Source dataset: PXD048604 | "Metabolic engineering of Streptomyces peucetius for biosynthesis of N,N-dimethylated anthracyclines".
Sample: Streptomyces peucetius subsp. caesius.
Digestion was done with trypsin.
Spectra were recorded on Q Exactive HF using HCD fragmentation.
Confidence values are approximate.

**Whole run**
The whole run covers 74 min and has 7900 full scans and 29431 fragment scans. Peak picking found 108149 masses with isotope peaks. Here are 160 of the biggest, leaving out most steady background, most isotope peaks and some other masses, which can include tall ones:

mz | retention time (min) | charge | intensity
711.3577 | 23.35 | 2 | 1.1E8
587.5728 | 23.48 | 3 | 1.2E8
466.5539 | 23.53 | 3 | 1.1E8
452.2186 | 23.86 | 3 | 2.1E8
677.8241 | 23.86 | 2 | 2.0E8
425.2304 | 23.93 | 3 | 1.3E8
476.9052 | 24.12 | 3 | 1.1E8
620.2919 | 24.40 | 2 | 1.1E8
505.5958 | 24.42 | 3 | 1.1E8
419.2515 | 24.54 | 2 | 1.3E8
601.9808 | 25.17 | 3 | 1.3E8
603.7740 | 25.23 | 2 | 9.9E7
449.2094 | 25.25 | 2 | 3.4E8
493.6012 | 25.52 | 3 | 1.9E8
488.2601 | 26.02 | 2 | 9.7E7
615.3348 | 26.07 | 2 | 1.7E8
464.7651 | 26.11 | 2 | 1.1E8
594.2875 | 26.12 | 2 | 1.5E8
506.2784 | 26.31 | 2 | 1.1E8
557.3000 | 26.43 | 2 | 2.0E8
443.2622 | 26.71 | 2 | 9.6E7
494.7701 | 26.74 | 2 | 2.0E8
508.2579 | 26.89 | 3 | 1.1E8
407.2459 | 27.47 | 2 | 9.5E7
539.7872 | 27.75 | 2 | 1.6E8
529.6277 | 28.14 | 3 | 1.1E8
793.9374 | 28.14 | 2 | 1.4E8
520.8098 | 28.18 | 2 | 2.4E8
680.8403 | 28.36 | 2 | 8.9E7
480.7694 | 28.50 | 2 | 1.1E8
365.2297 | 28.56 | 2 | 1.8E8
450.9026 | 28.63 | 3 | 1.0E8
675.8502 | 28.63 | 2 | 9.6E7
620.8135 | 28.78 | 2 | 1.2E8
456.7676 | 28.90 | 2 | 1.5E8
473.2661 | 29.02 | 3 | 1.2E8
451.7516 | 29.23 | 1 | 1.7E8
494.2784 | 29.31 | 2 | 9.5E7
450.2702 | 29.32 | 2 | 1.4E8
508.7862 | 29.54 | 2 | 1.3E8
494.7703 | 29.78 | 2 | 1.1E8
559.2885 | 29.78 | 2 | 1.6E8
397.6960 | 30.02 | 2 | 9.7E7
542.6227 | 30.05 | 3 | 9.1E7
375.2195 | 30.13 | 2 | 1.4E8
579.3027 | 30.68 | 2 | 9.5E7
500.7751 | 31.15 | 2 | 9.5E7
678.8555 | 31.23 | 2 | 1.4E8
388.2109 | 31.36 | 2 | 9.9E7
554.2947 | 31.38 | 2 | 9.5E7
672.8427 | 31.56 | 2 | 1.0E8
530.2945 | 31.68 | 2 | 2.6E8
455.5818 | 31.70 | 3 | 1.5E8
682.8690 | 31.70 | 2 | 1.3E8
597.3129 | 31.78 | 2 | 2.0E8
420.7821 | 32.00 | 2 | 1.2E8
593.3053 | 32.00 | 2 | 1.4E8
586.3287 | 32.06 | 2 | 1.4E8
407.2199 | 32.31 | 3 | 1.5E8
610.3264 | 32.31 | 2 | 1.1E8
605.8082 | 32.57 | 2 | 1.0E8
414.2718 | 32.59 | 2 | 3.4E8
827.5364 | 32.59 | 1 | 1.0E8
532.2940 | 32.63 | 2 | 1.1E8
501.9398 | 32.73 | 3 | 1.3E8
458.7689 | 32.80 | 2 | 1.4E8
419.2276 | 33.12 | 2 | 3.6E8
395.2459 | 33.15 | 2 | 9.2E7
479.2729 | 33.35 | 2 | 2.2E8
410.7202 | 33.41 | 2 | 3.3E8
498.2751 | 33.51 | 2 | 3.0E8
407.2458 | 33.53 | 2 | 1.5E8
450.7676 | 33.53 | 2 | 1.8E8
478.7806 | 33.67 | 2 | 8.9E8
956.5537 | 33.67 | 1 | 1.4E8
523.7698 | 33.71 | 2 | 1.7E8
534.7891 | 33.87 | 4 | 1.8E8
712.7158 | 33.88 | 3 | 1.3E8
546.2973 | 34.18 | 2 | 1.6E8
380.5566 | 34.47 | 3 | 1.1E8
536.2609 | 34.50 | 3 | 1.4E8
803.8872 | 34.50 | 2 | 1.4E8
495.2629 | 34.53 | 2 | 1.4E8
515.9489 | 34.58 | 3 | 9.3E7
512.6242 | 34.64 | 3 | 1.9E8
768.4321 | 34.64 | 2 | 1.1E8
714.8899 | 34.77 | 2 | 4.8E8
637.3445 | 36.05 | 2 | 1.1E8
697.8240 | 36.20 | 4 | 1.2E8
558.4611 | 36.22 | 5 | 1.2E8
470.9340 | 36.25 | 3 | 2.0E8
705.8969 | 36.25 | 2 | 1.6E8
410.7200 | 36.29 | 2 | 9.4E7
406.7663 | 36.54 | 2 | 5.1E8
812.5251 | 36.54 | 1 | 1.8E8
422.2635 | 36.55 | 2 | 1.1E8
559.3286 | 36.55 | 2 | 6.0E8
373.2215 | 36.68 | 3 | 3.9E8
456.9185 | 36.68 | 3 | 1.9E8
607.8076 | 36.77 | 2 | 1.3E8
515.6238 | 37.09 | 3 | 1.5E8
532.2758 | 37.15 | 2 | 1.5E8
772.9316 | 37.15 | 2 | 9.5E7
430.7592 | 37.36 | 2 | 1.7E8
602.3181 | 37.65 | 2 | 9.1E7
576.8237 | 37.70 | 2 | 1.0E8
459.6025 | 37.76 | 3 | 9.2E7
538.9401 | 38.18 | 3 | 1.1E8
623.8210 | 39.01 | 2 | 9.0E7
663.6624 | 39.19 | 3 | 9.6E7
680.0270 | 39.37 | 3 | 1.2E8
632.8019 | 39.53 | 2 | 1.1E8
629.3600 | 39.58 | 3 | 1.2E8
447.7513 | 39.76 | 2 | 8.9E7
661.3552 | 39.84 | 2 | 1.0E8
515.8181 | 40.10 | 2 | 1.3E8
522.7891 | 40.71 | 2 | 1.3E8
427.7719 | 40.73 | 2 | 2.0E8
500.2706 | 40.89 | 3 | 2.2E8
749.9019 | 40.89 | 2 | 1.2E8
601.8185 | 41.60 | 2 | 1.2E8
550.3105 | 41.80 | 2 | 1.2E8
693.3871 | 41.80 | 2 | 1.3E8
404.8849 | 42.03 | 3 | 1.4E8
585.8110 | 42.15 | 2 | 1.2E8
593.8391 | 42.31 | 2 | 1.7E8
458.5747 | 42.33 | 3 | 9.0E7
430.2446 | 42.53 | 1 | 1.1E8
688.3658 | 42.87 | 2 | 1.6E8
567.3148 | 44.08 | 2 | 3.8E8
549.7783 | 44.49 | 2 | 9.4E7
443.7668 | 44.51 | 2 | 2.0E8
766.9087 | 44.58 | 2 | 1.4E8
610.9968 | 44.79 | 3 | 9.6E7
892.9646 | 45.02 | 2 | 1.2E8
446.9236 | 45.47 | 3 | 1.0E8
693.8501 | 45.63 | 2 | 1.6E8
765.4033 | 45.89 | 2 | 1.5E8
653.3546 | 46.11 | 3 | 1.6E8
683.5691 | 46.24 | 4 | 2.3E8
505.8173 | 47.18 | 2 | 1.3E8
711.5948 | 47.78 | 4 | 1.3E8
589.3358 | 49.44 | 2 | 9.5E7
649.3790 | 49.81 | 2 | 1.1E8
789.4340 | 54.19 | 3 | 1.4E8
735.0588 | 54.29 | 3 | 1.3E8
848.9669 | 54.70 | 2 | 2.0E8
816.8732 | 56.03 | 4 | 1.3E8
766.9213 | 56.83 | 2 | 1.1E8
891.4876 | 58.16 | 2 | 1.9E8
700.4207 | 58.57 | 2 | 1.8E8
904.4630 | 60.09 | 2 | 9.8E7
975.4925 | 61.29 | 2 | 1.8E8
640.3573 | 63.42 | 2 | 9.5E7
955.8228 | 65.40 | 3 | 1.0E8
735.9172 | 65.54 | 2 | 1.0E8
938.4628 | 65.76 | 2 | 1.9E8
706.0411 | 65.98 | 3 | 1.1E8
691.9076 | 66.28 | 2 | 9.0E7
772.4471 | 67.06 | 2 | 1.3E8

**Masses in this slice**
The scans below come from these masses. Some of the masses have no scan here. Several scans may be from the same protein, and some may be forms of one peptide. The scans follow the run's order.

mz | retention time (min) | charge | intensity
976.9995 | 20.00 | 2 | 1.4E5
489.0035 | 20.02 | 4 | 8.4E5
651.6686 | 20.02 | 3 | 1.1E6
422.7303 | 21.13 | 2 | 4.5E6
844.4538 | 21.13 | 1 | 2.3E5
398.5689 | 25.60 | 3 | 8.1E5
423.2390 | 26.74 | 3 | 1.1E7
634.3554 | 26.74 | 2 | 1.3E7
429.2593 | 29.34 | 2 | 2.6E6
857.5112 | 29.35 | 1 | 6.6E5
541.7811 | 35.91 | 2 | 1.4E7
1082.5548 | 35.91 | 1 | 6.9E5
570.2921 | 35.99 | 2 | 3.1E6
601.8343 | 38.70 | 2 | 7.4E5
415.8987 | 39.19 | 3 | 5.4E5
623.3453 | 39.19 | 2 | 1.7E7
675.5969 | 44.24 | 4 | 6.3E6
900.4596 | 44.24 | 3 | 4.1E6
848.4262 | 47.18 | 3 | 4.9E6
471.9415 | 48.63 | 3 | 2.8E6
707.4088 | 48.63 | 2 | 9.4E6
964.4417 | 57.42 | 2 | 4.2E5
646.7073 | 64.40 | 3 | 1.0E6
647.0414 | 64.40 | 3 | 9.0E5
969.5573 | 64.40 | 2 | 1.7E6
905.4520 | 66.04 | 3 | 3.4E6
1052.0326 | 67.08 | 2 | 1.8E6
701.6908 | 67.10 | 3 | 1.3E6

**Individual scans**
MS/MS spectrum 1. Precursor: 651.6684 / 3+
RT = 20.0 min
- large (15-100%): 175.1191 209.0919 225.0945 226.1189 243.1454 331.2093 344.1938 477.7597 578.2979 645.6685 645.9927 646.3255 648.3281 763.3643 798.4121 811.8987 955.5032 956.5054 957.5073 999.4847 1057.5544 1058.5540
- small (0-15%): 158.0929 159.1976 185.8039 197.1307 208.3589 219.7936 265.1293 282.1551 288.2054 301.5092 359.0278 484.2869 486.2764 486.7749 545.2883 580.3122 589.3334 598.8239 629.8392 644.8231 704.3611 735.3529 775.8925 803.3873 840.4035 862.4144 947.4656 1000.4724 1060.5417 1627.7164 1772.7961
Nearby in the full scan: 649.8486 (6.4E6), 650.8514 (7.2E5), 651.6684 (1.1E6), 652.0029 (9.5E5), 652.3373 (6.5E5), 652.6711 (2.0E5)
Proposed peptides:
#1 RVVEAAGDRHVDTTDGVR - 99%
Interpreted peaks:
331.21 → y3
811.90 → b15^2
175.12 → y1
648.33 → y6
646.33 → precursor-NH3^3 M+1
798.41 → b8
578.30 → y10^2
645.99 → precursor-NH3^3
477.76 → b9^2
999.48 → y9
763.36 → y7
645.67 → precursor-H2O^3
803.39 → b15-NH3^2
644.82 → b12-NH3^2
735.35 → y14^2
158.09 → y1-NH3
484.29 → b4
840.40 → b16^2

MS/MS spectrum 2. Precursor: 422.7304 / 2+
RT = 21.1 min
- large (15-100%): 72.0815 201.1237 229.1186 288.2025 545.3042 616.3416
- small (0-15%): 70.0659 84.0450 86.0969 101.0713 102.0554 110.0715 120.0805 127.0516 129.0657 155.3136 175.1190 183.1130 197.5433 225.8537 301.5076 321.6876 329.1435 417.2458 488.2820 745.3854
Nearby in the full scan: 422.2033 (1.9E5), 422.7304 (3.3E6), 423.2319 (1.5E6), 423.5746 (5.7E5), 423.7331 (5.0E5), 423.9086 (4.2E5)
Proposed peptides:
#1 VEAGAEIR - 99%
Interpreted peaks:
72.08 → imm(V)
201.12 → a2
616.34 → y6
229.12 → b2
288.20 → y2
545.30 → y5
102.06 → imm(E)
175.12 → y1
745.39 → y7
86.10 → imm(L/I)
417.25 → y3
488.28 → y4
329.14 → EAGA internal
84.05 → imm(E-H2O)
101.07 → AG-CO internal
129.07 → AG internal

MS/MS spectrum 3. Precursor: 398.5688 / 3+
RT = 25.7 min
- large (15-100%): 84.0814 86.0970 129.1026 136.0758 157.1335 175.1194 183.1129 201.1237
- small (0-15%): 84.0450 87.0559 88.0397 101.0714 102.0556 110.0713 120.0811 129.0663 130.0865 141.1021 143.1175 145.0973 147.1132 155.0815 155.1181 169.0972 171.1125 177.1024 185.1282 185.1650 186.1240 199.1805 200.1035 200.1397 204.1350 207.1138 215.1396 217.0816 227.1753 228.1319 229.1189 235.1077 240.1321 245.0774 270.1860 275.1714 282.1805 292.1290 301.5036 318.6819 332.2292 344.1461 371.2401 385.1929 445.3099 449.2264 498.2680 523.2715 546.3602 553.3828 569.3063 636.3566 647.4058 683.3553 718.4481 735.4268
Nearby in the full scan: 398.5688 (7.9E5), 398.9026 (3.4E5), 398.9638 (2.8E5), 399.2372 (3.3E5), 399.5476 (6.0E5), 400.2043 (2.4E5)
Proposed peptides:
#1 LAGAYATTLK[+57.0215]K - 75%
Interpreted peaks:
86.10 → imm(L/I)
136.08 → imm(Y)
84.08 → imm(K-NH3)
129.10 → y1-H2O
157.13 → a2
147.11 → y1
130.09 → y1-NH3
332.23 → y2
647.41 → y5
185.13 → b2
718.45 → y6
292.13 → GAY internal
200.10 → AGA internal
445.31 → y3
546.36 → y4

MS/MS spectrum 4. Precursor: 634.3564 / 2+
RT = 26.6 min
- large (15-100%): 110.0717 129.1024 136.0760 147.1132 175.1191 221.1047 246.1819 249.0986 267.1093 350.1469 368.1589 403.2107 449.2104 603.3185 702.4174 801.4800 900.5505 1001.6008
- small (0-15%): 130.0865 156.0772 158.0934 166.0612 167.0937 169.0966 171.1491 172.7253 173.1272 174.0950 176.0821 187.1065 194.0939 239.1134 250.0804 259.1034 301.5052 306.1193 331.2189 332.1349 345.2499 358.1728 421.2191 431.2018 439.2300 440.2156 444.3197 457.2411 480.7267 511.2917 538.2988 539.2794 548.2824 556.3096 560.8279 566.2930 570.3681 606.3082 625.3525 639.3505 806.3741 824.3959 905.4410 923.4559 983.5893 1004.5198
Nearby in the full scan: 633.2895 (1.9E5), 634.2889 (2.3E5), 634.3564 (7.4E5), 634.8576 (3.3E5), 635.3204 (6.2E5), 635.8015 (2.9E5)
Proposed peptides:
#1 EHTVVGSNVVVK - 99%
Interpreted peaks:
267.11 → b2
249.10 → b2-H2O
350.15 → b3-H2O
129.10 → y1-H2O
110.07 → imm(H)
702.42 → y7
801.48 → y8
1001.60 → y10
147.11 → y1
246.18 → y2
368.16 → b3
449.21 → b4-H2O
900.55 → y9
905.44 → b9-H2O
130.09 → y1-NH3
806.37 → b8-H2O
239.11 → a2
923.46 → b9
345.25 → y3
358.17 → VGSN internal
625.35 → precursor-H2O^2
983.59 → y10-H2O
824.40 → b8
444.32 → y4
560.83 → y11-H2O^2
548.28 → b5-H2O
1004.52 → b10-H2O
566.29 → b5
259.10 → GSN internal
538.30 → a5

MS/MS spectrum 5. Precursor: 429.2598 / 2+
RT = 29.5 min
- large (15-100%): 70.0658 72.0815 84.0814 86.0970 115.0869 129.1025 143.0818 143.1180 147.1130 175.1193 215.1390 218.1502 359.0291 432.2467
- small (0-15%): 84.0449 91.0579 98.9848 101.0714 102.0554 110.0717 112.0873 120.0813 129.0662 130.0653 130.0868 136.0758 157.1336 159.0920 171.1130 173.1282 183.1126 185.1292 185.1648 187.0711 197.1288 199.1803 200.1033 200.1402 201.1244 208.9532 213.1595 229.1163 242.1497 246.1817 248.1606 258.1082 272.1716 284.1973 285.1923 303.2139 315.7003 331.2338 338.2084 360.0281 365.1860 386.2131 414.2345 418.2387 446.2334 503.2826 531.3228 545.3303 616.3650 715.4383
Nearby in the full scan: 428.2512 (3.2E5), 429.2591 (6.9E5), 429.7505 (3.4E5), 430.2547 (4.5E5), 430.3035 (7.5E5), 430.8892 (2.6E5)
Proposed peptides:
#1 AAGILPSTK - 98%
Interpreted peaks:
86.10 → imm(L/I)
432.25 → y4
115.09 → a2
129.10 → y1-H2O
70.07 → imm(P)
143.08 → b2
143.12 → GI-CO internal
147.11 → y1
84.08 → imm(K-NH3)
545.33 → y5
200.10 → b3
130.09 → y1-NH3
715.44 → y7
101.07 → AG-CO internal
129.07 → AG internal
171.11 → GI internal
248.16 → y2
242.15 → AGI internal
414.23 → y4-H2O
284.20 → GIL internal

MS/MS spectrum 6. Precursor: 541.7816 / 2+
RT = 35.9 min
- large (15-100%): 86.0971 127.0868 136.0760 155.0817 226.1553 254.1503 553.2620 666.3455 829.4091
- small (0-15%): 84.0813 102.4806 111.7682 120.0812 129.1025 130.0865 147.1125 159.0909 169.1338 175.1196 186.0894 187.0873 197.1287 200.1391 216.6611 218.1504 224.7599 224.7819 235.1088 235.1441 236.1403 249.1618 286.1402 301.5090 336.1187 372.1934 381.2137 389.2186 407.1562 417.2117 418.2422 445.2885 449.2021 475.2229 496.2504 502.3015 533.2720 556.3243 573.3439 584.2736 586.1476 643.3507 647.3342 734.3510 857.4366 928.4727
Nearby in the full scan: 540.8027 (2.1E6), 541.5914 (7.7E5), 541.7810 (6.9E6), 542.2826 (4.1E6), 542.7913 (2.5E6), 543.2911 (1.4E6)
Proposed peptides:
#1 GPVYIGDYAK - 99%
Interpreted peaks:
155.08 → b2
127.09 → a2
553.26 → y5
829.41 → y7
86.10 → imm(L/I)
666.35 → y6
136.08 → imm(Y)
254.15 → b3
226.16 → a3
169.13 → PV-CO internal
381.21 → y3
336.12 → GDY internal
218.15 → y2
129.10 → y1-H2O
147.11 → y1
389.22 → a4
928.47 → y8
407.16 → GDYA internal
197.13 → PV internal
84.08 → imm(K-NH3)
449.20 → YIGD internal
130.09 → y1-NH3
200.14 → y2-H2O
286.14 → IGD internal
236.14 → b3-H2O
235.11 → YA internal
417.21 → b4
533.27 → precursor-NH3^2

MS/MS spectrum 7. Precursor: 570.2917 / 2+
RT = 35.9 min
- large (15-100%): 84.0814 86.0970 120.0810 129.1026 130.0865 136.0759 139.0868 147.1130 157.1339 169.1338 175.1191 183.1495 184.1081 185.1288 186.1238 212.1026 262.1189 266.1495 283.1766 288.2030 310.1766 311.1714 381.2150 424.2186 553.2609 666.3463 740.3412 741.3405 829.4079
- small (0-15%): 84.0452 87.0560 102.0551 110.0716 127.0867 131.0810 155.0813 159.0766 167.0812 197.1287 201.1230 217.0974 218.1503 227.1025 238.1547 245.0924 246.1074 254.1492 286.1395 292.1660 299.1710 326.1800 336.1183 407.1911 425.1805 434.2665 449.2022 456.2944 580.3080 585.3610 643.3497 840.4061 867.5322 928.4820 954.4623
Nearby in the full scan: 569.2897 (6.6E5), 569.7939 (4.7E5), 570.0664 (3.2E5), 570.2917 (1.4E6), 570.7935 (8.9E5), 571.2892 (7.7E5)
Relative to scan 6, the neutral mass is about 57.02 Da heavier. The peaks in common include that scan's y1, y2, y3, y5, y6, y7 and y8. Moved by the same mass: that scan's b2 to 212.10, b3 to 311.17.
Proposed peptides:
#1 [+57.0215]-GPVYIGDYAK - 70%
Interpreted peaks:
86.10 → imm(L/I)
136.08 → imm(Y)
129.10 → y1-H2O
84.08 → imm(K-NH3)
147.11 → y1
829.41 → y7
553.26 → y5
666.35 → y6
130.09 → y1-NH3
212.10 → b2
381.22 → y3
184.11 → a2
311.17 → b3
283.18 → a3
218.15 → y2
928.48 → y8
336.12 → GDY internal
87.06 → a1
201.12 → y2-NH3
449.20 → YIGD internal
286.14 → IGD internal

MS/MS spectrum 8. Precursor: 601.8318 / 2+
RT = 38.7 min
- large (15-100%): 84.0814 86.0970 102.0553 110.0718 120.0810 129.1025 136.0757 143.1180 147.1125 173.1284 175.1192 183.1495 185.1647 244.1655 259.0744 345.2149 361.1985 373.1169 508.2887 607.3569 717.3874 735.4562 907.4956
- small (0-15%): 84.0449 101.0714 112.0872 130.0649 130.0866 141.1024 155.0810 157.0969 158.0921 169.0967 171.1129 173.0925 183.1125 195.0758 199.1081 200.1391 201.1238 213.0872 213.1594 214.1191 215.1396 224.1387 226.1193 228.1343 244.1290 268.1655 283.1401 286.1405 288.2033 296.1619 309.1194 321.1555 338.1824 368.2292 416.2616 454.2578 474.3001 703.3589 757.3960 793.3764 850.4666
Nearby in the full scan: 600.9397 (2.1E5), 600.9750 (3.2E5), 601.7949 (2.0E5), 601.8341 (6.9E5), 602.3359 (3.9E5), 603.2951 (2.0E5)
Proposed peptides:
#1 [-17.0265]-QALGDKVGIYR - 99%
Interpreted peaks:
86.10 → imm(L/I)
175.12 → y1
508.29 → y4
607.36 → y5
84.08 → imm(K-NH3)
136.08 → imm(Y)
735.46 → y6
907.50 → y8
84.04 → a1
296.16 → b3
338.18 → y2
158.09 → y1-NH3
321.16 → y2-NH3
112.09 → imm(R-NH3)
286.14 → LGD internal
155.08 → a2
101.07 → imm(Q)
268.17 → a3
368.23 → y6^2
850.47 → y7
454.26 → y8^2

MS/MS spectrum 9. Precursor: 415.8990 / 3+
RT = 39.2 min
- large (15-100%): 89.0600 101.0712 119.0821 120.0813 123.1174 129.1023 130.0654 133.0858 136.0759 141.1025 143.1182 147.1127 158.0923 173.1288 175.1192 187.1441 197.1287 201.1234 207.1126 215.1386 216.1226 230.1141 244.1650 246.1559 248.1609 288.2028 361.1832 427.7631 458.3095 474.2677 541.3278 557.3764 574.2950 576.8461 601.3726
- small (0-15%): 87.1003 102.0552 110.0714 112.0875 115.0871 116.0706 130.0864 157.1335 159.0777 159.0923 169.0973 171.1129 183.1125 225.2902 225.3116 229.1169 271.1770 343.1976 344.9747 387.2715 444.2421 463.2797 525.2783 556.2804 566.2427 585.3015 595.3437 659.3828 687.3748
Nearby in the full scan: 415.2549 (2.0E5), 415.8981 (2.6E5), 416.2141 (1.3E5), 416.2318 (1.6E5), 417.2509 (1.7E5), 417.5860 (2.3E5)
Proposed peptides:
#1 TQLTLSQIDAR - 99%
Interpreted peaks:
175.12 → y1
246.16 → y2
230.11 → b2
361.18 → y3
158.09 → y1-NH3
101.07 → imm(Q)
474.27 → y4
444.24 → b4
585.30 → y5-NH3
112.09 → imm(R-NH3)
343.20 → b3

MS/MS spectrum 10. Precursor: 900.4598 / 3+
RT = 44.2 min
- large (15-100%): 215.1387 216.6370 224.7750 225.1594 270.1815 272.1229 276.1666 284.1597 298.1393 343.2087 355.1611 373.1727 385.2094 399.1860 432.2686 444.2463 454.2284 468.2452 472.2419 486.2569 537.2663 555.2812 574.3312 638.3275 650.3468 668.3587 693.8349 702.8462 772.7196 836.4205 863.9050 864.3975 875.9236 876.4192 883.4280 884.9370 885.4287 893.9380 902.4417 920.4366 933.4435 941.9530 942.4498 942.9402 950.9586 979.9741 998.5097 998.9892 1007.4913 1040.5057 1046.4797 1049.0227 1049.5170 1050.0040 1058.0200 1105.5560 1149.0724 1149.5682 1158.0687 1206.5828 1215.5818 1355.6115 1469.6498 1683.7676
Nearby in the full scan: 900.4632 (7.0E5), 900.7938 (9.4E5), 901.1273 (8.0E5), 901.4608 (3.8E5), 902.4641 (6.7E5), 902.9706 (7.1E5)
Proposed peptides:
#1 LGVDSLTINPGLDESRPTESADTRR - 90%
Interpreted peaks:
893.94 → y16^2
432.27 → y3
1058.02 → y19^2
885.43 → y16-NH3^2
950.96 → y17^2
702.85 → y12^2
1049.52 → y19-NH3^2
942.45 → y17-NH3^2
385.21 → b4
884.94 → y16-H2O^2
668.36 → b7-H2O
1049.02 → y19-H2O^2
941.95 → y17-H2O^2
216.64 → y3^2
1158.07 → y21^2
998.99 → y18-NH3^2
1007.49 → y18^2
1149.57 → y21-NH3^2
693.83 → y12-H2O^2
472.24 → b5
454.23 → b5-H2O
272.12 → GVD internal
1206.58 → y22-H2O^2
1215.58 → y22^2
270.18 → b3
638.33 → y11^2
998.51 → y18-H2O^2
215.14 → LT internal
1149.07 → y21-H2O^2
1105.56 → y20-H2O^2
444.25 → a5
836.42 → y15-H2O^2

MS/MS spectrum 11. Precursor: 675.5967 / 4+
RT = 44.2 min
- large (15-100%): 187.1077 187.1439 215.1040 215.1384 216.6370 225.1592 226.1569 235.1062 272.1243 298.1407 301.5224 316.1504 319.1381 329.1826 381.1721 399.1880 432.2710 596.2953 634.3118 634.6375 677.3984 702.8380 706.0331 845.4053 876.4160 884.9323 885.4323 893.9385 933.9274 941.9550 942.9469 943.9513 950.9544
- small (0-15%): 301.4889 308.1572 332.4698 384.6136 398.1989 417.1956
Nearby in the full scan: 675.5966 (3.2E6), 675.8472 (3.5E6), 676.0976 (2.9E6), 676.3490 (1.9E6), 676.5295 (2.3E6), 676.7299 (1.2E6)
The same neutral mass as scan 10, at another charge and at about the same time. The peaks in common include scan 10's y3, y3^2, y12^2, y16^2 and y17^2.
Proposed peptides:
#1 LGVDSLTINPGLDESRPTESADTRR - 60%
Interpreted peaks:
893.94 → y16^2
596.30 → y16^3
885.43 → y16-NH3^2
216.64 → y3^2
950.95 → y17^2
634.31 → y17^3
298.14 → DSL-H2O internal
941.96 → y17-H2O^2
702.84 → y12^2
884.93 → y16-H2O^2
329.18 → TIN internal
845.41 → y15^2
316.15 → DSL internal
432.27 → y3
272.12 → GVD internal
417.20 → DSLT internal

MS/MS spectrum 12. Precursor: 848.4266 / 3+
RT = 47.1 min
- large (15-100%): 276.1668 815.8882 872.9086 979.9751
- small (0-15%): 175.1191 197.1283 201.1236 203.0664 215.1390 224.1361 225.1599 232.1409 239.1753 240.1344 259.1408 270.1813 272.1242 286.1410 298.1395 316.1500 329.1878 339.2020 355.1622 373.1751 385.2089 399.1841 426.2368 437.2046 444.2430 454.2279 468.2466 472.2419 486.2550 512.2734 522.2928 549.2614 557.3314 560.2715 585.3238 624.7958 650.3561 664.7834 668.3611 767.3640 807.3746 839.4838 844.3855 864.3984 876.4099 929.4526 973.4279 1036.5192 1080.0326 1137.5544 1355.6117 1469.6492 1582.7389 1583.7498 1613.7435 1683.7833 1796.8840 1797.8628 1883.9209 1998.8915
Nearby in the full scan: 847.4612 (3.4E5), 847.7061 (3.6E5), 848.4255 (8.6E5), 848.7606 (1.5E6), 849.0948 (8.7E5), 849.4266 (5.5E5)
Against scan 10, this peptide measures about 156.10 Da lighter. Recurring here: that scan's b3, b4 and b5. Moved by the same mass, divided by the ion's charge: scan 10's y3 to 276.17 (y2 here), y11^2 to 560.27 (y10^2 here), y12^2 to 624.80 (y11^2 here), y16^2 to 815.89 (y15^2 here), y17^2 to 872.91 (y16^2 here).
Proposed peptides:
#1 LGVDSLTINPGLDESRPTESADTR - 99%
Interpreted peaks:
276.17 → y2
979.98 → y18^2
815.89 → y15^2
872.91 → y16^2
929.45 → y17^2
1080.03 → y20^2
1137.55 → y21^2
1036.52 → y19^2
385.21 → b4
175.12 → y1
624.80 → y11^2
876.41 → y8
298.14 → DSL-H2O internal
549.26 → y5
454.23 → b5-H2O
472.24 → b5
668.36 → b7-H2O
560.27 → y10^2
270.18 → b3
272.12 → GVD internal
864.40 → y16-NH3^2
426.24 → TINP internal
201.12 → SL internal
767.36 → y14^2
259.14 → y2-NH3
215.14 → LT internal
557.33 → a6
807.37 → y15-NH3^2
203.07 → DS internal
316.15 → DSL internal
286.14 → GLD internal
585.32 → b6
444.24 → a5
197.13 → LT-H2O internal
1613.74 → y15-NH3

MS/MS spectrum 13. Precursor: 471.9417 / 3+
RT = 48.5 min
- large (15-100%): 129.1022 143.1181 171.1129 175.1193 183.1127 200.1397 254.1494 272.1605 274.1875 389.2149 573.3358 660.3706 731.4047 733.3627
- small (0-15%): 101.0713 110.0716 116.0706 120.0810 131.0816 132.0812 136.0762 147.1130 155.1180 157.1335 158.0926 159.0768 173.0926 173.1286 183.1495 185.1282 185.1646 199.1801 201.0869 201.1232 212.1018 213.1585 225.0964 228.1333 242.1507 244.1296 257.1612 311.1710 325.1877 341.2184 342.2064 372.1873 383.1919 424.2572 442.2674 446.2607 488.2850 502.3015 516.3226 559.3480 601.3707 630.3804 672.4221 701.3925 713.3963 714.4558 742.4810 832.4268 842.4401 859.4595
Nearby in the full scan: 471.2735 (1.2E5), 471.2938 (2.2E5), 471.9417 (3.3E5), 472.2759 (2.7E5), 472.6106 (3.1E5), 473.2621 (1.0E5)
Proposed peptides:
#1 AVISALQASAIDVR - 99%
Interpreted peaks:
274.19 → y2
143.12 → a2
175.12 → y1
731.40 → y7
171.11 → b2
660.37 → y6
254.15 → ISA-H2O internal
573.34 → y5
389.21 → y3
272.16 → ISA internal
183.11 → IS-H2O internal
157.13 → AL-CO internal
502.30 → y4
424.26 → b5-H2O
131.08 → SA-CO internal
101.07 → imm(Q)
859.46 → y8
842.44 → y8-NH3
158.09 → y1-NH3
185.13 → AL internal
242.15 → LQ internal
442.27 → b5
201.12 → IS internal
159.08 → SA internal
185.16 → VI-CO internal
173.13 → IS-CO internal
713.40 → y7-H2O
372.19 → y3-NH3
213.16 → VI internal
257.16 → y2-NH3
Further peaks fit a co-eluting peptide: NLLLVVDR (2+), giving b2 228.13, b3 341.22, y4 488.29, y5 601.37, y6 714.46

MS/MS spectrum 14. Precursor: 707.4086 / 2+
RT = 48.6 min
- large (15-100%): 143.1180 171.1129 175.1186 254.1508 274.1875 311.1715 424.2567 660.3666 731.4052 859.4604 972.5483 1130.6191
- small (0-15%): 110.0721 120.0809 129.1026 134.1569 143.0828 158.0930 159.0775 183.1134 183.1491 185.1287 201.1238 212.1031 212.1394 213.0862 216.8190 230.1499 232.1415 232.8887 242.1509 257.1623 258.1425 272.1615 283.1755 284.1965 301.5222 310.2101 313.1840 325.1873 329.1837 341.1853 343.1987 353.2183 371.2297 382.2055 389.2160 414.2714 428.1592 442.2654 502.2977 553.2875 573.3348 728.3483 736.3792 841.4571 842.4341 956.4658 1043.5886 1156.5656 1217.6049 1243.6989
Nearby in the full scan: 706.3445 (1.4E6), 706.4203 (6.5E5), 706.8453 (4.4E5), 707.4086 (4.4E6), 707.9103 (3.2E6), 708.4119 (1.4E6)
The same neutral mass as scan 13, in a different charge state and at about the same time. The peaks in common include scan 13's y1, y2, y3, y4, y5, y6, y7 and y8.
Proposed peptides:
#1 AVISALQASAIDVR - 99%
Interpreted peaks:
274.19 → y2
171.11 → b2
731.41 → y7
972.55 → y9
859.46 → y8
1130.62 → y11
143.12 → a2
660.37 → y6
175.12 → y1
254.15 → ISA-H2O internal
424.26 → b5-H2O
1043.59 → y10
442.27 → b5
272.16 → ISA internal
201.12 → IS internal
242.15 → LQ internal
343.20 → ASAI internal
842.43 → y8-NH3
1243.70 → y12
353.22 → b4-H2O
183.11 → IS-H2O internal
389.22 → y3
284.20 → b3
573.33 → y5
185.13 → AL internal
841.46 → y8-H2O
371.23 → b4
502.30 → y4
159.08 → SA internal
158.09 → y1-NH3
257.16 → y2-NH3
414.27 → a5

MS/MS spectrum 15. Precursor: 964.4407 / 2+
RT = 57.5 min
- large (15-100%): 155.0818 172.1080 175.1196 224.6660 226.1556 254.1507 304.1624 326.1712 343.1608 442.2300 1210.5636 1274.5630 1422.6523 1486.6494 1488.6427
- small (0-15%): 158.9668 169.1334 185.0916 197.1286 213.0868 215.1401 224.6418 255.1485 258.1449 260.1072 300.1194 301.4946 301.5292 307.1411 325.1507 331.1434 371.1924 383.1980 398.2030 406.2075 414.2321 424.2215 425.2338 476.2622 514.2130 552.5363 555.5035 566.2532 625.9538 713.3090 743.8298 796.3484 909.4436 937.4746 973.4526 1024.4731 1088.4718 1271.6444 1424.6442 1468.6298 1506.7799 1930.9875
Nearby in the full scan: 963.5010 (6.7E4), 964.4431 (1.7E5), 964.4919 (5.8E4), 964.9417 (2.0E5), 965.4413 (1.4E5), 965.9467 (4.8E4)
Proposed peptides:
#1 TSPGVPDSVDIM[+15.9949]FFDER - 99%
Interpreted peaks:
1422.65 → y12-CH4SO
1486.65 → y12
254.15 → PGV internal
304.16 → y2
175.12 → y1
343.16 → b4
442.23 → b5
1274.56 → y10
909.44 → y7-CH4SO
424.22 → b5-H2O
325.15 → b4-H2O
1088.47 → y8
743.83 → y12^2
973.45 → y7
414.23 → a5
1024.47 → y8-CH4SO
514.21 → PDSVD internal
1468.63 → y12-H2O
300.12 → PDS internal
258.14 → a3
566.25 → y4

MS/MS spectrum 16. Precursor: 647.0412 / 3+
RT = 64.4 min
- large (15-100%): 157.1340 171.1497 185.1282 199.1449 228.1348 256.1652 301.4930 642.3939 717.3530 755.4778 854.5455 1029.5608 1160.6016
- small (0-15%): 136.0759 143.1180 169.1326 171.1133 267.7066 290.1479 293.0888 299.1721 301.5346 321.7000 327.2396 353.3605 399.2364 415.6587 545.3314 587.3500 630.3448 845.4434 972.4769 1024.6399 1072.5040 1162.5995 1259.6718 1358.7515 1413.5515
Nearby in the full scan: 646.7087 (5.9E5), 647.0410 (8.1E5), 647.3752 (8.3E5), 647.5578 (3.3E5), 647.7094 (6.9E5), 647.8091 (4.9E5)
Proposed peptides:
#1 VVIDASNGSAGLVLPSLLGR as its M+1 isotope - 85%
Interpreted peaks:
642.39 → y6
755.48 → y7
171.15 → a2
854.55 → y8
199.14 → b2
321.70 → y6^2

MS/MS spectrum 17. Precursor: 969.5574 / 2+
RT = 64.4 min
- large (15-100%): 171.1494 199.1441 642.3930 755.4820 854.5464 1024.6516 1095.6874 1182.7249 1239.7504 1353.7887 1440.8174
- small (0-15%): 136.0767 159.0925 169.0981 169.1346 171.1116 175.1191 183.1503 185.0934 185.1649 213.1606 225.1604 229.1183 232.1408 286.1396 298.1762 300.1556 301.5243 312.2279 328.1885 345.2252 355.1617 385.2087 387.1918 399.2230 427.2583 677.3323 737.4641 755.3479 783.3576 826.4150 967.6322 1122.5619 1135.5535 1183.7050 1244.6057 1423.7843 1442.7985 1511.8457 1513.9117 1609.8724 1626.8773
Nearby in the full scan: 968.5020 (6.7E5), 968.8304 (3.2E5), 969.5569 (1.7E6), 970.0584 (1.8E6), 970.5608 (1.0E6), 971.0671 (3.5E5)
Proposed peptides:
#1 VVIDASNGSAGLVLPSLLGR - 99%
Interpreted peaks:
642.39 → y6
1024.65 → y10
755.48 → y7
1440.82 → y15
199.14 → b2
1095.69 → y11
1239.75 → y13
171.15 → a2
854.55 → y8
1353.79 → y14
1182.72 → y12
232.14 → y2
1626.88 → y17
1511.85 → y16
345.23 → y3
229.12 → ID internal
175.12 → y1
967.63 → y9
399.22 → VIDA internal
328.19 → VID internal
427.26 → b4
298.18 → LPS internal
300.16 → IDA internal
213.16 → VI internal
1609.87 → y17-NH3
185.16 → VI-CO internal
171.11 → GL internal
1423.78 → y15-NH3
312.23 → b3
737.46 → y7-H2O
185.09 → PS internal

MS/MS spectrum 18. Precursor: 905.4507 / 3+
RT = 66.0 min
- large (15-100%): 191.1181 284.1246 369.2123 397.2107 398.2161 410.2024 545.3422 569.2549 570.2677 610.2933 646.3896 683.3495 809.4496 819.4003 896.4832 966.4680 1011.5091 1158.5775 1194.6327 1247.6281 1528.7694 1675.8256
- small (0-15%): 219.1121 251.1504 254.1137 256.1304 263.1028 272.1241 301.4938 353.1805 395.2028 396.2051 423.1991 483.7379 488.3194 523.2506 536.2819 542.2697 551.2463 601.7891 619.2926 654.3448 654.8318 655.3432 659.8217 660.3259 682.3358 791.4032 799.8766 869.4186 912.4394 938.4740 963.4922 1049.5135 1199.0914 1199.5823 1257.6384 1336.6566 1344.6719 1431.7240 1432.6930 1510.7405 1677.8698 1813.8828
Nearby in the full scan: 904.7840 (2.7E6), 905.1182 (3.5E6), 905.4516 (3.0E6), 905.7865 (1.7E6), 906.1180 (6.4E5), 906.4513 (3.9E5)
Proposed peptides:
#1 AFPGEIGDLHFPSSVFDSYTGSLLR as its M+2 isotope - 99%
Interpreted peaks:
1528.77 → y14
896.48 → y8
1158.58 → y10
284.12 → PGE internal
191.12 → a2
646.39 → y6
1011.51 → y9
545.34 → y5
809.45 → y7
569.25 → PGEIGD internal
1675.83 → y15
1247.63 → y23^2
398.22 → LHF internal
397.21 → PGEI internal
251.15 → LH internal
1257.64 → y11
1510.74 → y14-H2O
219.11 → b2
423.20 → GDLH internal
254.11 → PSS-H2O internal
1344.67 → y12
263.10 → FD internal
1431.72 → y13
488.32 → y4
272.12 → PSS internal
963.49 → y17^2
1199.09 → y22^2
1049.51 → y19^2

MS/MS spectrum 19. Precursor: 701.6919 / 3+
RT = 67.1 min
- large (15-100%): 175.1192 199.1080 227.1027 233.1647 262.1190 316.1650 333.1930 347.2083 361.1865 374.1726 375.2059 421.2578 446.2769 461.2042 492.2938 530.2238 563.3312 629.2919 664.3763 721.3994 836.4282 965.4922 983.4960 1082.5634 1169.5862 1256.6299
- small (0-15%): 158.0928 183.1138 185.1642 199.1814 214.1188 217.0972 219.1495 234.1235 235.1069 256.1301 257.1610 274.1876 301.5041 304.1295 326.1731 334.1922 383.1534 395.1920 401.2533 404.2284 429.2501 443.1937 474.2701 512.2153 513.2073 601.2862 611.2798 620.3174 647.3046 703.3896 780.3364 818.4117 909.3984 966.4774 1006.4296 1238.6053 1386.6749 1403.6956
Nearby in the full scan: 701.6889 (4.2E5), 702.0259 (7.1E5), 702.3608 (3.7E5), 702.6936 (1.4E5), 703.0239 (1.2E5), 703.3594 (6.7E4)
Proposed peptides:
#1 GGFIVPEFSSVFDGTAAFVR - 99%
Interpreted peaks:
262.12 → b3
721.40 → y7
227.10 → PE internal
983.50 → y9
836.43 → y8
375.21 → b4
347.21 → a4
563.33 → y5
374.17 → PEF internal
199.11 → PE-CO internal
492.29 → y4
175.12 → y1
446.28 → a5
1082.56 → y10
965.49 → y9-H2O
461.20 → PEFS internal
421.26 → y3
1256.63 → y12
664.38 → y6
1169.59 → y11
474.27 → b5
217.10 → FS-H2O internal
703.39 → y7-H2O
1403.70 → y13
818.41 → y8-H2O
235.11 → FS internal
966.48 → y9-NH3
274.19 → y2
404.23 → y3-NH3
158.09 → y1-NH3
234.12 → a3
647.30 → PEFSSV internal
257.16 → y2-NH3
1386.67 → y13-NH3
326.17 → VPE internal

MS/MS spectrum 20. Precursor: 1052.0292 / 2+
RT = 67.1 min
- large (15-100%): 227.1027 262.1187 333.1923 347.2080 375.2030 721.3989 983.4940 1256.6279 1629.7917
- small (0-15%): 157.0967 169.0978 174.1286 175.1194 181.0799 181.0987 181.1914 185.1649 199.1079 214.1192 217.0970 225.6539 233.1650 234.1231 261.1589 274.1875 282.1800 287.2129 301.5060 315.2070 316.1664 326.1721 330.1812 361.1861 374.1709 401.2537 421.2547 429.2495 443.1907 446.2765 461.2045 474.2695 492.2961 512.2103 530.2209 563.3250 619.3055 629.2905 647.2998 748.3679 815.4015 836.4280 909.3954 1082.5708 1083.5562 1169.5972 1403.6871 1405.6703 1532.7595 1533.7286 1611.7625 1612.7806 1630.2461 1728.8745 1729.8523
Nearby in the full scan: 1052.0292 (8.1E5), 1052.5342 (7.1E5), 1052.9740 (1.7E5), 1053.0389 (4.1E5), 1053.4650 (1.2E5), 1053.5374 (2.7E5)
Same neutral mass as scan 19, at another charge and at about the same time. Recurring here: scan 19's y5, y7, y8, y9, y10, y11, y12 and y13.
Proposed peptides:
#1 GGFIVPEFSSVFDGTAAFVR - 99%
Interpreted peaks:
1629.79 → y15
262.12 → b3
721.40 → y7
347.21 → a4
375.20 → b4
983.49 → y9
227.10 → PE internal
1256.63 → y12
1403.69 → y13
446.28 → a5
1169.60 → y11
374.17 → PEF internal
1082.57 → y10
1728.87 → y16
836.43 → y8
199.11 → PE-CO internal
175.12 → y1
233.17 → FI-CO internal
1612.78 → y15-NH3
461.20 → PEFS internal
474.27 → b5
1611.76 → b16
421.25 → y3
234.12 → a3
492.30 → y4
563.33 → y5
274.19 → y2
647.30 → PEFSSV internal
815.40 → y15^2
326.17 → VPE internal
261.16 → FI internal

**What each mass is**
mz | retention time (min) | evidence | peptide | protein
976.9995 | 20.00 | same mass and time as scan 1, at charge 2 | RVVEAAGDRHVDTTDGVR | Mannose-1-phosphate guanyltransferase (A0ABY6IHB4)
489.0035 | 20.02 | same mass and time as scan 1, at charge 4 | RVVEAAGDRHVDTTDGVR | Mannose-1-phosphate guanyltransferase (A0ABY6IHB4)
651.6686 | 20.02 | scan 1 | RVVEAAGDRHVDTTDGVR | Mannose-1-phosphate guanyltransferase (A0ABY6IHB4)
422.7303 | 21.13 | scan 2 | VEAGAEIR | Mannose-1-phosphate guanyltransferase (A0ABY6IHB4)
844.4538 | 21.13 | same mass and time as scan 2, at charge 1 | VEAGAEIR | Mannose-1-phosphate guanyltransferase (A0ABY6IHB4)
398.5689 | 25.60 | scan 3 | LAGAYATTLK[+57.0215]K (uncertain) | Mannose-1-phosphate guanyltransferase (A0ABY6IHB4), if the peptide is right
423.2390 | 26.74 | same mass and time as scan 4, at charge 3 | EHTVVGSNVVVK | Mannose-1-phosphate guanyltransferase (A0ABY6IHB4)
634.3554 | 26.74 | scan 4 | EHTVVGSNVVVK | Mannose-1-phosphate guanyltransferase (A0ABY6IHB4)
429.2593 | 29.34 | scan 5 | AAGILPSTK | hisB
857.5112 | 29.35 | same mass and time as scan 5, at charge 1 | AAGILPSTK | hisB
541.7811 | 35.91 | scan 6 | GPVYIGDYAK | Mannose-1-phosphate guanyltransferase (A0ABY6IHB4)
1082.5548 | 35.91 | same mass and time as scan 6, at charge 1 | GPVYIGDYAK | Mannose-1-phosphate guanyltransferase (A0ABY6IHB4)
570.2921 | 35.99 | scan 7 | [+57.0215]-GPVYIGDYAK (uncertain) | Mannose-1-phosphate guanyltransferase (A0ABY6IHB4), if the peptide is right
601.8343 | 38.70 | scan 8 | [-17.0265]-QALGDKVGIYR | hisB
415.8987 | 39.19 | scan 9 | TQLTLSQIDAR | Mannose-1-phosphate guanyltransferase (A0ABY6IHB4)
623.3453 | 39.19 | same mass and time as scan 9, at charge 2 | TQLTLSQIDAR | Mannose-1-phosphate guanyltransferase (A0ABY6IHB4)
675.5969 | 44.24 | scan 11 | LGVDSLTINPGLDESRPTESADTRR (uncertain) | Mannose-1-phosphate guanyltransferase (A0ABY6IHB4), if the peptide is right
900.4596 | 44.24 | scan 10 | LGVDSLTINPGLDESRPTESADTRR | Mannose-1-phosphate guanyltransferase (A0ABY6IHB4)
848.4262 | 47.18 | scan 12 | LGVDSLTINPGLDESRPTESADTR | Mannose-1-phosphate guanyltransferase (A0ABY6IHB4)
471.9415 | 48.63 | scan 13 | AVISALQASAIDVR | Mannose-1-phosphate guanyltransferase (A0ABY6IHB4)
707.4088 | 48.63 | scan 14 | AVISALQASAIDVR | Mannose-1-phosphate guanyltransferase (A0ABY6IHB4)
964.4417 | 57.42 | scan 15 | TSPGVPDSVDIM[+15.9949]FFDER | Mannose-1-phosphate guanyltransferase (A0ABY6IHB4)
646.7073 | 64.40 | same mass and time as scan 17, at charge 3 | VVIDASNGSAGLVLPSLLGR | Mannose-1-phosphate guanyltransferase (A0ABY6IHB4)
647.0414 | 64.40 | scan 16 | VVIDASNGSAGLVLPSLLGR as its M+1 isotope | Mannose-1-phosphate guanyltransferase (A0ABY6IHB4)
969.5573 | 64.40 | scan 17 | VVIDASNGSAGLVLPSLLGR | Mannose-1-phosphate guanyltransferase (A0ABY6IHB4)
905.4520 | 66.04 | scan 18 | AFPGEIGDLHFPSSVFDSYTGSLLR as its M+2 isotope | Mannose-1-phosphate guanyltransferase (A0ABY6IHB4)
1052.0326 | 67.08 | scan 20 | GGFIVPEFSSVFDGTAAFVR | Mannose-1-phosphate guanyltransferase (A0ABY6IHB4)
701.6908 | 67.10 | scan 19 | GGFIVPEFSSVFDGTAAFVR | Mannose-1-phosphate guanyltransferase (A0ABY6IHB4)

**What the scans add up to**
- Scans 1, 2, 4, 6, 9, 10, 12, 13, 14, 15, 16, 17, 18, 19 and 20: 12 peptides of Mannose-1-phosphate guanyltransferase (OGH68_05600, A0ABY6IHB4). These scans cover residues 4-33, 174-187, 213-229, 253-277, 291-335, 443-462, 470-480 and 504-521 of its 569 residues. Scans 3, 7 and 11 may belong here too.
- Scans 5 and 8: 2 peptides of Imidazoleglycerol-phosphate dehydratase (hisB, A0ABY6I6X1). These scans cover residues 82-92 and 187-195 of its 198 residues.